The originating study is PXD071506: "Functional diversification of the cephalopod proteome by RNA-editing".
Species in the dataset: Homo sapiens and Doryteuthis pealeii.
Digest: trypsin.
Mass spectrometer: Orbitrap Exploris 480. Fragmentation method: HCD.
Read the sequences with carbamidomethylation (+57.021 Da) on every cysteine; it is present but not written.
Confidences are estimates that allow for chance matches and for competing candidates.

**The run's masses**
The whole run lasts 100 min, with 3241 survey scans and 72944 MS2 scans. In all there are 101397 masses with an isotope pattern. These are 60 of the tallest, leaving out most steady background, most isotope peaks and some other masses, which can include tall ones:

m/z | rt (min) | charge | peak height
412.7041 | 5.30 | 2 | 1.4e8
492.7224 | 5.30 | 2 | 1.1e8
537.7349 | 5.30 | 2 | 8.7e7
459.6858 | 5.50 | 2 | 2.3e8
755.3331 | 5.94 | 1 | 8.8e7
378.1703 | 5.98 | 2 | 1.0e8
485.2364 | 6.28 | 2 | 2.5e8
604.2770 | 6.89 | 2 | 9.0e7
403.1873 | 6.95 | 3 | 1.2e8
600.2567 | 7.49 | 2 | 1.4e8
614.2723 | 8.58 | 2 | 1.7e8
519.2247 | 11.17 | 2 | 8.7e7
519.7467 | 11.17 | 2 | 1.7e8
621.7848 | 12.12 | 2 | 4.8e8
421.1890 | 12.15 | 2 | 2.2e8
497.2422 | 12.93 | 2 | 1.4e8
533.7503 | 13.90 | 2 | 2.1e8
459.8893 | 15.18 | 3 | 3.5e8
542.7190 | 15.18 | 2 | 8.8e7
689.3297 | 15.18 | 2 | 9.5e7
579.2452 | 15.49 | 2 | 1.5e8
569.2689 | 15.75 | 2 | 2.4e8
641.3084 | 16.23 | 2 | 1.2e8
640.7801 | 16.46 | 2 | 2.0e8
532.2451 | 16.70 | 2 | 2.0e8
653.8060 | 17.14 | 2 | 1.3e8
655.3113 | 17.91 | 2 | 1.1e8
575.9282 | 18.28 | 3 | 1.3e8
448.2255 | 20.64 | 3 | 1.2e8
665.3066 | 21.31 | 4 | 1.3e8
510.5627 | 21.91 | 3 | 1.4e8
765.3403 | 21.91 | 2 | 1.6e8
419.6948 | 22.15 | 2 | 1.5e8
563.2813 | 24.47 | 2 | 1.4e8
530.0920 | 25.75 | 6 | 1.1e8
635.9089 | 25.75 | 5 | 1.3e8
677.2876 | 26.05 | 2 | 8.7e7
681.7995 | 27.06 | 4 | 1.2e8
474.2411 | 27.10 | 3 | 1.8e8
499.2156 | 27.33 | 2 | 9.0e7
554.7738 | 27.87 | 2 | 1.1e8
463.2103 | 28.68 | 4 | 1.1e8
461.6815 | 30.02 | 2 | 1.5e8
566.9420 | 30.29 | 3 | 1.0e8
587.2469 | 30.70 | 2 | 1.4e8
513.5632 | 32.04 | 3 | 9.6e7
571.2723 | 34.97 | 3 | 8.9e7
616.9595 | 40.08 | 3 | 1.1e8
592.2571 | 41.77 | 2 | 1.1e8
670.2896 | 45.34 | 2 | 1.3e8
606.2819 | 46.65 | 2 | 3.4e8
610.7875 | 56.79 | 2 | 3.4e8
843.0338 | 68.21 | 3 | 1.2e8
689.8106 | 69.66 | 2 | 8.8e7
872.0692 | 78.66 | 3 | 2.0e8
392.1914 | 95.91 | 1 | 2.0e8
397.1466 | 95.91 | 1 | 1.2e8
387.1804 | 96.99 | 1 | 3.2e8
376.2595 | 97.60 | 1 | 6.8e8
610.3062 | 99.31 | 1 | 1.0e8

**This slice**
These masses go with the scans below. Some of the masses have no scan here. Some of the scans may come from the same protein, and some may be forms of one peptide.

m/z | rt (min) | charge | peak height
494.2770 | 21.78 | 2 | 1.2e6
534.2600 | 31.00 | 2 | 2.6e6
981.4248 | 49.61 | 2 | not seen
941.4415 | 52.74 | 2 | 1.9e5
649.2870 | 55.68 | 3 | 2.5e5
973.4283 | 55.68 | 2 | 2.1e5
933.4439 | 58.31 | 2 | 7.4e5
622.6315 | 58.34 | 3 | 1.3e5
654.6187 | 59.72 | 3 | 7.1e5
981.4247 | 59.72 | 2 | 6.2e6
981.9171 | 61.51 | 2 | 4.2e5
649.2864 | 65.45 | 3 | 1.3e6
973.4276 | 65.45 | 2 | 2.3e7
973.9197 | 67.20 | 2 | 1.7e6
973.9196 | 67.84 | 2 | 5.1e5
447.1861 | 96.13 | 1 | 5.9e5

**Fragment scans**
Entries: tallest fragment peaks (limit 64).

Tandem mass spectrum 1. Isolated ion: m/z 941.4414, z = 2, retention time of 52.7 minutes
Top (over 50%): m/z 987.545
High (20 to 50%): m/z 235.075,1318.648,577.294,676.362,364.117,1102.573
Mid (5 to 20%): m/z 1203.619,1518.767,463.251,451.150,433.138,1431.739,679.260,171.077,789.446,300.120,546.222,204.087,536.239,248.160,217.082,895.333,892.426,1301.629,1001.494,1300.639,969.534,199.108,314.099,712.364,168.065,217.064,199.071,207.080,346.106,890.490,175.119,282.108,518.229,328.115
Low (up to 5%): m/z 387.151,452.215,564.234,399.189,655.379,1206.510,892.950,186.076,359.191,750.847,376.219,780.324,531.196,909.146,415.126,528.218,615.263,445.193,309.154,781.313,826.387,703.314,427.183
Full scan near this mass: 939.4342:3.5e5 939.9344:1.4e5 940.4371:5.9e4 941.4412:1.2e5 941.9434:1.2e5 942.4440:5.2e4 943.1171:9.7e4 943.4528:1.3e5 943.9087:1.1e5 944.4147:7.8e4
Top hit: M[+15.9949]SESLDTDPTLVNSQTK (confidence 0.99)
Peak assignments:
mz,ion
171.077,b2-CH4SO+
199.071,int SE-H2O
199.108,int PT
207.080,a2+
217.064,b2-H2O+
217.082,int SE
235.075,b2+
248.160,y2+
300.120,b3-CH4SO+
346.106,b3-H2O+
359.191,y3-NH3+
364.117,b3+
376.219,y3+
387.151,b4-CH4SO+
433.138,b4-H2O+
445.193,int ESLD
451.150,b4+
463.251,y4+
536.239,a5+
546.222,b5-H2O+
564.234,b5+
577.294,y5+
615.263,b6-CH4SO+
676.362,y6+
679.260,b6+
789.446,y7+
890.490,y8+
895.333,b8+
969.534,y9-H2O+
987.545,y9+
1102.573,y10+
1203.619,y11+
1206.510,b11+
1300.639,y12-H2O+
1301.629,y12-NH3+
1318.648,y12+
1431.739,y13+
1518.767,y14+

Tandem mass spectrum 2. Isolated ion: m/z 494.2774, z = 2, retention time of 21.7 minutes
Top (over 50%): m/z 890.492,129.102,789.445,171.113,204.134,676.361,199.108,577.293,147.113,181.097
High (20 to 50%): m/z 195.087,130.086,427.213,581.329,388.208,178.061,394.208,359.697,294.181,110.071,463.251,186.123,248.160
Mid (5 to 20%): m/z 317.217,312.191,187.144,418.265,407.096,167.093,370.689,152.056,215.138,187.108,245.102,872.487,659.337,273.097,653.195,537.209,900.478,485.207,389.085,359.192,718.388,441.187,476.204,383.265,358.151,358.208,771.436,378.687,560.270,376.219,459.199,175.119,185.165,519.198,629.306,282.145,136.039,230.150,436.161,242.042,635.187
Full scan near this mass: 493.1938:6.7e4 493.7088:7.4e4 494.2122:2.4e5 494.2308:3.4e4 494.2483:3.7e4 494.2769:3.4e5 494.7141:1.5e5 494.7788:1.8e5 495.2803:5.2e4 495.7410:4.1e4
Against scan 1, the neutral mass is about 894.33 Da lighter. Shared peaks include that scan's y2+, y3+, y4+, y5+, y6+, y7+ and y8+.
Top hit: PTLVNSQTK (confidence 0.99)
Peak assignments:
mz,ion
129.102,y1-H2O+
130.086,y1-NH3+
147.113,y1+
171.113,a2+
181.097,b2-H2O+
187.144,int TL-CO
199.108,b2+
215.138,int TL
230.150,y2-H2O+
248.160,y2+
294.181,b3-H2O+
312.191,b3+
358.208,y3-H2O+
359.192,y3-NH3+
376.219,y3+
463.251,y4+
560.270,y5-NH3+
577.293,y5+
659.337,y6-NH3+
676.361,y6+
771.436,y7-H2O+
789.445,y7+
872.487,y8-H2O+
890.492,y8+

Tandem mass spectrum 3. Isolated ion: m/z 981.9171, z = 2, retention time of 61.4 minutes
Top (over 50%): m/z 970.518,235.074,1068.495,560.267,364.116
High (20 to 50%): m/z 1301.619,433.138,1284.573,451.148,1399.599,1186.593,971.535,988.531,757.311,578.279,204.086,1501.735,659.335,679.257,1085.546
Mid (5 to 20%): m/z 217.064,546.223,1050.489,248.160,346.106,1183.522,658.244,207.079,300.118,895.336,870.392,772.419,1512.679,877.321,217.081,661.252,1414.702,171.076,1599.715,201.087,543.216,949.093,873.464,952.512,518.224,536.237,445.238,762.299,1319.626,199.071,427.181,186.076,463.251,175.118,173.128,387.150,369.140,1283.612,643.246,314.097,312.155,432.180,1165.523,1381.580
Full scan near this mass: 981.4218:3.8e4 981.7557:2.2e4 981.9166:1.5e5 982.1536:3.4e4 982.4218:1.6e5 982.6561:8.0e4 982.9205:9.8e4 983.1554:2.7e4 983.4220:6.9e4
Relative to scan 1, the neutral mass is about 80.95 Da heavier. Recurring here: that scan's b2+, b3+, b4+, b6+, b8+, y2+ and y4+. Moved by the same mass: scan 1's y9+ to 1068.495, y10+ to 1183.522, y11+ to 1284.573, y12+ to 1399.599, y13+ to 1512.679.
Top hit: M[+15.9949]SESLDTDPT[+79.9663]LVN[+0.9840]SQTK (confidence 0.75)
Peak assignments:
mz,ion
171.076,b2-CH4SO+
199.071,int SE-H2O
207.079,a2+
217.064,b2-H2O+
217.081,int SE
235.074,b2+
248.160,y2+
300.118,b3-CH4SO+
346.106,b3-H2O+
364.116,b3+
387.150,b4-CH4SO+
433.138,b4-H2O+
445.238,y4-H2O+
451.148,b4+
463.251,y4+
546.223,b5-H2O+
560.267,y5-H2O+
578.279,y5+
659.335,y6-H2O+
661.252,b6-H2O+
679.257,b6+
762.299,b7-H2O+
772.419,y7-H2O+
873.464,y8-H3PO4+
877.321,b8-H2O+
895.336,b8+
970.518,y9-H3PO4+
1050.489,y9-H2O+
1068.495,y9+
1085.546,y10-H3PO4+
1165.523,y10-H2O+
1183.522,y10+
1186.593,y11-H3PO4+
1284.573,y11+
1301.619,y12-H3PO4+
1381.580,y12-H2O+
1399.599,y12+
1414.702,y13-H3PO4+
1501.735,y14-H3PO4+
1512.679,y13+
1599.715,y14+

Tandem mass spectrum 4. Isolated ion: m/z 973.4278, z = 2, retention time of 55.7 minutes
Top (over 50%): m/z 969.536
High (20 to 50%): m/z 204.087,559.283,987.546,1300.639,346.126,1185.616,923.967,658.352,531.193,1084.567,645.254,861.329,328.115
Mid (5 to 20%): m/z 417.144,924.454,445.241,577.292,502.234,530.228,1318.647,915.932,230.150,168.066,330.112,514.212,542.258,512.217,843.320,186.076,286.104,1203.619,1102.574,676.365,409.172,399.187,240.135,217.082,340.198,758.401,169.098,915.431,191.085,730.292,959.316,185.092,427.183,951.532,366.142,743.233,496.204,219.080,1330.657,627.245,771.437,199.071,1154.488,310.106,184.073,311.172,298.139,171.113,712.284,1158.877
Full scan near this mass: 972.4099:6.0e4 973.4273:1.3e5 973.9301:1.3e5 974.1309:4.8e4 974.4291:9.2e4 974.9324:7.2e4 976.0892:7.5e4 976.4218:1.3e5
Compared with scan 1, this peptide measures about 63.97 Da heavier. The peaks in common include that scan's y5+, y6+, y9+, y10+, y11+ and y12+. Shifted by that mass: scan 1's b6+ to 743.233, b8+ to 959.316.
Top hit: MSES[+79.9663]LDTDPTLVNSQTK (confidence 0.95)
Peak assignments:
mz,ion
191.085,a2+
199.071,int SE-H2O
217.082,int SE
219.080,b2+
230.150,y2-H2O+
330.112,b3-H2O+
417.144,b4-H3PO4+
445.241,y4-H2O+
530.228,b5-H3PO4+
559.283,y5-H2O+
577.292,y5+
645.254,b6-H3PO4+
658.352,y6-H2O+
676.365,y6+
743.233,b6+
771.437,y7-H2O+
861.329,b8-H3PO4+
959.316,b8+
969.536,y9-H2O+
987.546,y9+
1084.567,y10-H2O+
1102.574,y10+
1185.616,y11-H2O+
1203.619,y11+
1300.639,y12-H2O+
1318.647,y12+

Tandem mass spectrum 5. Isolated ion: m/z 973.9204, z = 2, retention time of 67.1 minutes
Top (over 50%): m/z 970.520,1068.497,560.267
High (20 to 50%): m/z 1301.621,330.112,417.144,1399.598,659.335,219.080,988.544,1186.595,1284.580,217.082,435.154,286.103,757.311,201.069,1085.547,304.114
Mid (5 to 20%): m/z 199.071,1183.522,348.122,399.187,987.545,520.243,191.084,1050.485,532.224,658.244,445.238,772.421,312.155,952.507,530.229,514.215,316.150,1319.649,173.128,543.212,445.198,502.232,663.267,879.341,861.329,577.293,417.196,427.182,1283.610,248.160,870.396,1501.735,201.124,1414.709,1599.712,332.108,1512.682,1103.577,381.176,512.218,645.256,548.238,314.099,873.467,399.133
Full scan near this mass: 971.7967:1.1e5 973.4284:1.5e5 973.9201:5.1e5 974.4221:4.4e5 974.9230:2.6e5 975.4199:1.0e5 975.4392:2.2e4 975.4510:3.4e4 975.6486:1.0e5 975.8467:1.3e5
Top hit: MSESLDT[+79.9663]DPTLVN[+0.9840]SQTK (confidence 0.80)
Peak assignments:
mz,ion
173.128,int SL-CO
191.084,a2+
199.071,int SE-H2O
201.069,b2-H2O+
201.124,int SL
217.082,int SE
219.080,b2+
248.160,y2+
286.103,int SES-H2O
304.114,int SES
316.150,int SLD
330.112,b3-H2O+
348.122,b3+
417.144,b4-H2O+
417.196,int SESL
435.154,b4+
445.238,y4-H2O+
520.243,a5+
530.229,b5-H2O+
548.238,b5+
560.267,y5-H2O+
645.256,b6-H2O+
659.335,y6-H2O+
663.267,b6+
772.421,y7-H2O+
861.329,b8-H3PO4+
873.467,y8-H2O+
970.520,y9-H2O+
1085.547,y10-H2O+
1186.595,y11-H3PO4+
1284.580,y11+
1301.621,y12-H3PO4+
1399.598,y12+
1414.709,y13-H3PO4+
1501.735,y14-H3PO4+
1512.682,y13+
1599.712,y14+

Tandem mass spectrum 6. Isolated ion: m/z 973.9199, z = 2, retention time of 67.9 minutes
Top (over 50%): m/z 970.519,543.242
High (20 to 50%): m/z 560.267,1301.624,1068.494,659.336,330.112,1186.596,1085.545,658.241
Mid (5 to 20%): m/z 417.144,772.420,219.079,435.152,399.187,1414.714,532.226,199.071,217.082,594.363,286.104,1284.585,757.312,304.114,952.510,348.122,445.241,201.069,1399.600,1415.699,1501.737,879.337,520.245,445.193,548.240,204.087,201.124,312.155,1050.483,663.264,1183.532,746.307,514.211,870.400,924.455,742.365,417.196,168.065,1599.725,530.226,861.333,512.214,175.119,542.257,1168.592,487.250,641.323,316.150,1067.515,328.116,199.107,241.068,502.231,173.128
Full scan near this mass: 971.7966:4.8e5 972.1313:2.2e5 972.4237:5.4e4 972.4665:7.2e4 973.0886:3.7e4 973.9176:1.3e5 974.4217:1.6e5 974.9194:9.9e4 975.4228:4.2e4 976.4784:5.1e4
Top hit: MSESLDTDPT[+79.9663]LVN[+0.9840]SQTK (confidence 0.65)
Peak assignments:
mz,ion
173.128,int SL-CO
199.071,int SE-H2O
201.069,b2-H2O+
201.124,int SL
217.082,int SE
219.079,b2+
286.104,int SES-H2O
304.114,int SES
316.150,int SLD
330.112,b3-H2O+
348.122,b3+
417.144,b4-H2O+
417.196,int SESL
435.152,b4+
445.193,int ESLD
445.241,y4-H2O+
520.245,a5+
530.226,b5-H2O+
548.240,b5+
560.267,y5-H2O+
659.336,y6-H2O+
663.264,b6+
746.307,b7-H2O+
772.420,y7-H2O+
861.333,b8-H2O+
879.337,b8+
970.519,y9-H3PO4+
1050.483,y9-H2O+
1068.494,y9+
1085.545,y10-H3PO4+
1183.532,y10+
1186.596,y11-H3PO4+
1284.585,y11+
1301.624,y12-H3PO4+
1399.600,y12+
1414.714,y13-H3PO4+
1501.737,y14-H3PO4+
1599.725,y14+

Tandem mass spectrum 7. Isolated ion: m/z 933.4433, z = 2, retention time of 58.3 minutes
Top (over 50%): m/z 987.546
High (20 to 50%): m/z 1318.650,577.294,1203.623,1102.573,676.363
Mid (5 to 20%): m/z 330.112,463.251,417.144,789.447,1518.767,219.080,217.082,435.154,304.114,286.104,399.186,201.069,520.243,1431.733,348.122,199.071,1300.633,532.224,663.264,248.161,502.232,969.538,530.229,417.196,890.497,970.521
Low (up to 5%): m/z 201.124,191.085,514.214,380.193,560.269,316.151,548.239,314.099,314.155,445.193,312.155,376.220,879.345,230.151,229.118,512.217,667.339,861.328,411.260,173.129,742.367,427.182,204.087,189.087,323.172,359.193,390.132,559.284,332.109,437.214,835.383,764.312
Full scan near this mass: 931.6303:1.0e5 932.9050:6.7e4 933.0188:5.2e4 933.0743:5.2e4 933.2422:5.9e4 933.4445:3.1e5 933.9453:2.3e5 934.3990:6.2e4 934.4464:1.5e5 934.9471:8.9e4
Compared with scan 1, this peptide measures about 16.00 Da lighter. The peaks in common include scan 1's y7+, y8+, y9+, y10+, y11+, y12+, y13+ and y14+. Shifted by that mass: that scan's b2+ to 219.080, b3+ to 348.122, b4+ to 435.154, b5+ to 548.239, b6+ to 663.264.
Top hit: MSESLDTDPTLVNSQTK (confidence 0.99)
Peak assignments:
mz,ion
173.129,int SL-CO
189.087,int SE-CO
191.085,a2+
199.071,int SE-H2O
201.069,b2-H2O+
201.124,int SL
217.082,int SE
219.080,b2+
229.118,int LD
230.151,y2-H2O+
248.161,y2+
286.104,int SES-H2O
304.114,int SES
314.099,int DTD-H2O
316.151,int SLD
330.112,b3-H2O+
332.109,int DTD
348.122,b3+
359.193,y3-NH3+
376.220,y3+
411.260,int PTLV
417.144,b4-H2O+
417.196,int SESL
435.154,b4+
445.193,int ESLD
463.251,y4+
520.243,a5+
530.229,b5-H2O+
548.239,b5+
559.284,y5-H2O+
560.269,y5-NH3+
577.294,y5+
663.264,b6+
676.363,y6+
764.312,b7+
789.447,y7+
861.328,b8-H2O+
879.345,b8+
890.497,y8+
969.538,y9-H2O+
970.521,y9-NH3+
987.546,y9+
1102.573,y10+
1203.623,y11+
1300.633,y12-H2O+
1318.650,y12+
1431.733,y13+
1518.767,y14+

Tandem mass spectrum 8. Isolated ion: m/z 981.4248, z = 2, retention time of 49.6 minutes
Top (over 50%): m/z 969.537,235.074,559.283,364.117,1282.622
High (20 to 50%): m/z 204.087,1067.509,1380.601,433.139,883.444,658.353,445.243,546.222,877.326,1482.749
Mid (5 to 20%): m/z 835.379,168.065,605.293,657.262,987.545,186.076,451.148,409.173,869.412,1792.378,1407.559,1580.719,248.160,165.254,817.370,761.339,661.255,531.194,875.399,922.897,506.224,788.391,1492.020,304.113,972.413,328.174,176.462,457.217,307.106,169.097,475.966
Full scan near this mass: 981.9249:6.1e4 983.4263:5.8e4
Against scan 1, this peptide measures about 79.97 Da heavier. Shared peaks include scan 1's b2+, b3+, b4+ and y2+. Shifted by that mass: scan 1's y5+ to 657.262, y7+ to 869.412, y9+ to 1067.509.
Top hit: M[+15.9949]SESLDTDPTLVNS[+79.9663]QTK (confidence 0.90); alternatively M[+15.9949]SESLDTDPTLVNSQT[+79.9663]K (confidence 0.10)
Peak assignments (first sequence):
mz,ion
235.074,b2+
248.160,y2+
304.113,int SES
364.117,b3+
433.139,b4-H2O+
445.243,y4-H3PO4+
451.148,b4+
546.222,b5-H2O+
559.283,y5-H3PO4+
657.262,y5+
658.353,y6-H3PO4+
661.255,b6-H2O+
869.412,y7+
877.326,b8-H2O+
969.537,y9-H3PO4+
972.413,precursor-H2O++
1067.509,y9+
1380.601,y12-H2O+
1580.719,y14-H2O+

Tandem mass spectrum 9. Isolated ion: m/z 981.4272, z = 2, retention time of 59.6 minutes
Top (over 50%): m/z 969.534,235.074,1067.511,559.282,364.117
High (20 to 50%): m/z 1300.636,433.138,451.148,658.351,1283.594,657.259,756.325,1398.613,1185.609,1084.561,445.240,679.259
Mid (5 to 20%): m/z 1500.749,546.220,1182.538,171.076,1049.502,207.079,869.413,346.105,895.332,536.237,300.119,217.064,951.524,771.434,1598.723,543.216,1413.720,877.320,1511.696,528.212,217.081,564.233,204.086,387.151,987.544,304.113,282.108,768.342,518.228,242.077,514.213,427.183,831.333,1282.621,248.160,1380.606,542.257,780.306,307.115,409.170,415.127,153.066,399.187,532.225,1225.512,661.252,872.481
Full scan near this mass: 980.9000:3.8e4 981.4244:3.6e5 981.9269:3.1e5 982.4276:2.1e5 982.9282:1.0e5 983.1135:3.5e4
The same precursor as scan 8, but 10 min later. Recurring here: that scan's b2+, b3+, b4+, y2+, y5+, y7+ and y9+.
Top hit: M[+15.9949]SESLDTDPTLVNS[+79.9663]QTK (confidence 0.85); alternatively M[+15.9949]SESLDTDPTLVNSQT[+79.9663]K (confidence 0.15)
Peak assignments (first sequence):
mz,ion
171.076,b2-CH4SO+
207.079,a2+
217.064,b2-H2O+
217.081,int SE
235.074,b2+
248.160,y2+
300.119,b3-CH4SO+
304.113,int SES
346.105,b3-H2O+
364.117,b3+
387.151,b4-CH4SO+
433.138,b4-H2O+
445.240,y4-H3PO4+
451.148,b4+
536.237,a5+
543.216,y4+
546.220,b5-H2O+
559.282,y5-H3PO4+
564.233,b5+
657.259,y5+
658.351,y6-H3PO4+
661.252,b6-H2O+
679.259,b6+
756.325,y6+
771.434,y7-H3PO4+
780.306,b7+
831.333,b8-CH4SO+
869.413,y7+
872.481,y8-H3PO4+
877.320,b8-H2O+
895.332,b8+
969.534,y9-H3PO4+
1049.502,y9-H2O+
1067.511,y9+
1084.561,y10-H3PO4+
1182.538,y10+
1185.609,y11-H3PO4+
1283.594,y11+
1300.636,y12-H3PO4+
1380.606,y12-H2O+
1398.613,y12+
1413.720,y13-H3PO4+
1500.749,y14-H3PO4+
1511.696,y13+
1598.723,y14+

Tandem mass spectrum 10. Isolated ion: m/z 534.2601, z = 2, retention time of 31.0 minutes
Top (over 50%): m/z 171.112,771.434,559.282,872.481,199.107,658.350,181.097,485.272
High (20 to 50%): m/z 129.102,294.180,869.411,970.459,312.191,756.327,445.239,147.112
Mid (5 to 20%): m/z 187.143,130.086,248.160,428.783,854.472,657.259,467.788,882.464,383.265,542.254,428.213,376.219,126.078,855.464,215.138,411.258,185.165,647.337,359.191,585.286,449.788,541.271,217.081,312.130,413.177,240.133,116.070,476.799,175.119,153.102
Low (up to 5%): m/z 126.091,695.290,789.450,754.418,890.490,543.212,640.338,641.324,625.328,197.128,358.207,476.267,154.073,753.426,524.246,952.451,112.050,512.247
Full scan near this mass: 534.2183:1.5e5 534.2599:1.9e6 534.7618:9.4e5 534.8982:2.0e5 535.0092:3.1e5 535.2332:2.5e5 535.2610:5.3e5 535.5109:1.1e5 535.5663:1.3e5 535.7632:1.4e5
Relative to scan 2, this peptide measures about 79.97 Da heavier. Recurring here: that scan's b2+, b3+, y1+, y2+ and y3+. Shifted by that mass: scan 2's y4+ to 543.212, y5+ to 657.259, y6+ to 756.327, y7+ to 869.411, y8+ to 970.459.
Top hit: PTLVNS[+79.9663]QTK (confidence 0.99)
Peak assignments:
mz,ion
129.102,y1-H2O+
130.086,y1-NH3+
147.112,y1+
171.112,a2+
181.097,b2-H2O+
187.143,int TL-CO
197.128,int TL-H2O
199.107,b2+
215.138,int TL
248.160,y2+
294.180,b3-H2O+
312.191,b3+
358.207,y3-H2O+
359.191,y3-NH3+
376.219,y3+
383.265,a4+
411.258,b4+
445.239,y4-H3PO4+
485.272,precursor-H3PO4++
543.212,y4+
559.282,y5-H3PO4+
657.259,y5+
658.350,y6-H3PO4+
756.327,y6+
771.434,y7-H3PO4+
869.411,y7+
872.481,y8-H3PO4+
952.451,y8-H2O+
970.459,y8+

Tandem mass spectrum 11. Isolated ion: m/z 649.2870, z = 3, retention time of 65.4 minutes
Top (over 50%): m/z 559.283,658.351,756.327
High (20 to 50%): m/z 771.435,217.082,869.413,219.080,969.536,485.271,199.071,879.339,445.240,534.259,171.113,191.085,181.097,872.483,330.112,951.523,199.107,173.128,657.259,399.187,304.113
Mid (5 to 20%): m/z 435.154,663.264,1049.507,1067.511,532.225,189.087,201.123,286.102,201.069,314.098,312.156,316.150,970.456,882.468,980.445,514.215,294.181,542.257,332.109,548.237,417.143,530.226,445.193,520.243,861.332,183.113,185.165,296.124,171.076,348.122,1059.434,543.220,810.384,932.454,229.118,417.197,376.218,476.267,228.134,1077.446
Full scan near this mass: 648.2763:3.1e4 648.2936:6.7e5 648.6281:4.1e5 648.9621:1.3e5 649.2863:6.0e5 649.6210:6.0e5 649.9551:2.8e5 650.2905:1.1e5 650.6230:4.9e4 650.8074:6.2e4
Compared with scan 8, the neutral mass is about 16.00 Da lighter. The peaks in common include that scan's y5+, y7+ and y9+. Shifted by that mass: that scan's b2+ to 219.080, b3+ to 348.122, b4+ to 435.154.
Top hit: MSESLDTDPTLVNS[+79.9663]QTK (confidence 0.60); alternatively MSESLDTDPTLVNSQT[+79.9663]K (confidence 0.35)
Peak assignments (first sequence):
mz,ion
171.113,int PT-CO
173.128,int SL-CO
181.097,int PT-H2O
183.113,int SL-H2O
189.087,int SE-CO
191.085,a2+
199.071,int SE-H2O
199.107,int PT
201.069,b2-H2O+
201.123,int SL
217.082,int SE
219.080,b2+
229.118,int LD
286.102,int SES-H2O
304.113,int SES
314.098,int DTD-H2O
316.150,int SLD
330.112,b3-H2O+
332.109,int DTD
348.122,b3+
376.218,y3+
417.143,b4-H2O+
417.197,int SESL
435.154,b4+
445.193,int ESLD
445.240,y4-H3PO4+
485.271,y9-H3PO4++
520.243,a5+
530.226,b5-H2O+
534.259,y9++
543.220,y4+
548.237,b5+
559.283,y5-H3PO4+
657.259,y5+
658.351,y6-H3PO4+
663.264,b6+
756.327,y6+
771.435,y7-H3PO4+
861.332,b8-H2O+
869.413,y7+
872.483,y8-H3PO4+
879.339,b8+
969.536,y9-H3PO4+
970.456,y8+
1049.507,y9-H2O+
1059.434,b10-H2O+
1067.511,y9+
1077.446,b10+

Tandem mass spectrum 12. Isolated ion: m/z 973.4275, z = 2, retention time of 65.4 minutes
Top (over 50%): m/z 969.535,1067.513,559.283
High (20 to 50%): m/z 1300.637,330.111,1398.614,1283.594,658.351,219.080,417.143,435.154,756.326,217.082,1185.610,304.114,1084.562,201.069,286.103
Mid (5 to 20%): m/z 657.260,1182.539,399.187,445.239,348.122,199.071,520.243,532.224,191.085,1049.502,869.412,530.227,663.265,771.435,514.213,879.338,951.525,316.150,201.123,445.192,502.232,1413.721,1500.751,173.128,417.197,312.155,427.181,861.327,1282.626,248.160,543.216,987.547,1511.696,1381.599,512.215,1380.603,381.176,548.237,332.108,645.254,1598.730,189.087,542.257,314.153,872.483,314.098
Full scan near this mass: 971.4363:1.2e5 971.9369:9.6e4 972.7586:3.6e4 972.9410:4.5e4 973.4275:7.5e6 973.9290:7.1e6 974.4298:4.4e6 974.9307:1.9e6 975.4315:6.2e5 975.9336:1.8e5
Against scan 8, the neutral mass is about 15.99 Da lighter. Recurring here: scan 8's y2+, y5+, y7+ and y9+. Moved by the same mass: scan 8's b2+ to 219.080, b3+ to 348.122, b4+ to 435.154.
Top hit: MSESLDTDPTLVNS[+79.9663]QTK (confidence 0.80); alternatively MSESLDTDPTLVNSQT[+79.9663]K (confidence 0.15)
Peak assignments (first sequence):
mz,ion
173.128,int SL-CO
189.087,int SE-CO
191.085,a2+
199.071,int SE-H2O
201.069,b2-H2O+
201.123,int SL
217.082,int SE
219.080,b2+
248.160,y2+
286.103,int SES-H2O
304.114,int SES
314.098,int DTD-H2O
316.150,int SLD
330.111,b3-H2O+
332.108,int DTD
348.122,b3+
417.143,b4-H2O+
417.197,int SESL
435.154,b4+
445.192,int ESLD
445.239,y4-H3PO4+
520.243,a5+
530.227,b5-H2O+
543.216,y4+
548.237,b5+
559.283,y5-H3PO4+
645.254,b6-H2O+
657.260,y5+
658.351,y6-H3PO4+
663.265,b6+
756.326,y6+
771.435,y7-H3PO4+
861.327,b8-H2O+
869.412,y7+
872.483,y8-H3PO4+
879.338,b8+
969.535,y9-H3PO4+
1049.502,y9-H2O+
1067.513,y9+
1084.562,y10-H3PO4+
1182.539,y10+
1185.610,y11-H3PO4+
1283.594,y11+
1300.637,y12-H3PO4+
1380.603,y12-H2O+
1381.599,y12-NH3+
1398.614,y12+
1413.721,y13-H3PO4+
1500.751,y14-H3PO4+
1511.696,y13+
1598.730,y14+

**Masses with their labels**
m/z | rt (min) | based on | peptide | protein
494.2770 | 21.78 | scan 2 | PTLVNSQTK | Rab3 (Q25389)
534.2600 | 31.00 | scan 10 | PTLVNS[+79.9663]QTK | Rab3 (Q25389)
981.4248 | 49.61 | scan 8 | M[+15.9949]SESLDTDPTLVNS[+79.9663]QTK (site uncertain) | Rab3 (Q25389)
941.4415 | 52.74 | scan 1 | M[+15.9949]SESLDTDPTLVNSQTK | Rab3 (Q25389)
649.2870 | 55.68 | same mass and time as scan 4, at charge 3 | MSES[+79.9663]LDTDPTLVNSQTK | Rab3 (Q25389)
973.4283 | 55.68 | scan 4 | MSES[+79.9663]LDTDPTLVNSQTK | Rab3 (Q25389)
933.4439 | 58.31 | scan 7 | MSESLDTDPTLVNSQTK | Rab3 (Q25389)
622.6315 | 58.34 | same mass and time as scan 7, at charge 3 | MSESLDTDPTLVNSQTK | Rab3 (Q25389)
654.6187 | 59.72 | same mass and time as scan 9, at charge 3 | M[+15.9949]SESLDTDPTLVNS[+79.9663]QTK (site uncertain) | Rab3 (Q25389)
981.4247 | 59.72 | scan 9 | M[+15.9949]SESLDTDPTLVNS[+79.9663]QTK (site uncertain) | Rab3 (Q25389)
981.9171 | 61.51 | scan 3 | M[+15.9949]SESLDTDPT[+79.9663]LVN[+0.9840]SQTK (uncertain) | Rab3 (Q25389), if the peptide is right
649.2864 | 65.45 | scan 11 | MSESLDTDPTLVNS[+79.9663]QTK (site uncertain) | Rab3 (Q25389)
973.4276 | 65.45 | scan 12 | MSESLDTDPTLVNS[+79.9663]QTK (site uncertain) | Rab3 (Q25389)
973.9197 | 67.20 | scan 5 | MSESLDT[+79.9663]DPTLVN[+0.9840]SQTK (uncertain) | Rab3 (Q25389), if the peptide is right
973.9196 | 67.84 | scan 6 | MSESLDTDPT[+79.9663]LVN[+0.9840]SQTK (uncertain) | Rab3 (Q25389), if the peptide is right
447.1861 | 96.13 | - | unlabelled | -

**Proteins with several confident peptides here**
- Scans 1, 2, 4, 7, 8, 9, 10, 11 and 12: 2 peptides of Rab3 (Q25389, Doryteuthis pealeii). These scans cover residues 186-202 of its 220 residues. Scans 3, 5 and 6 may belong here too.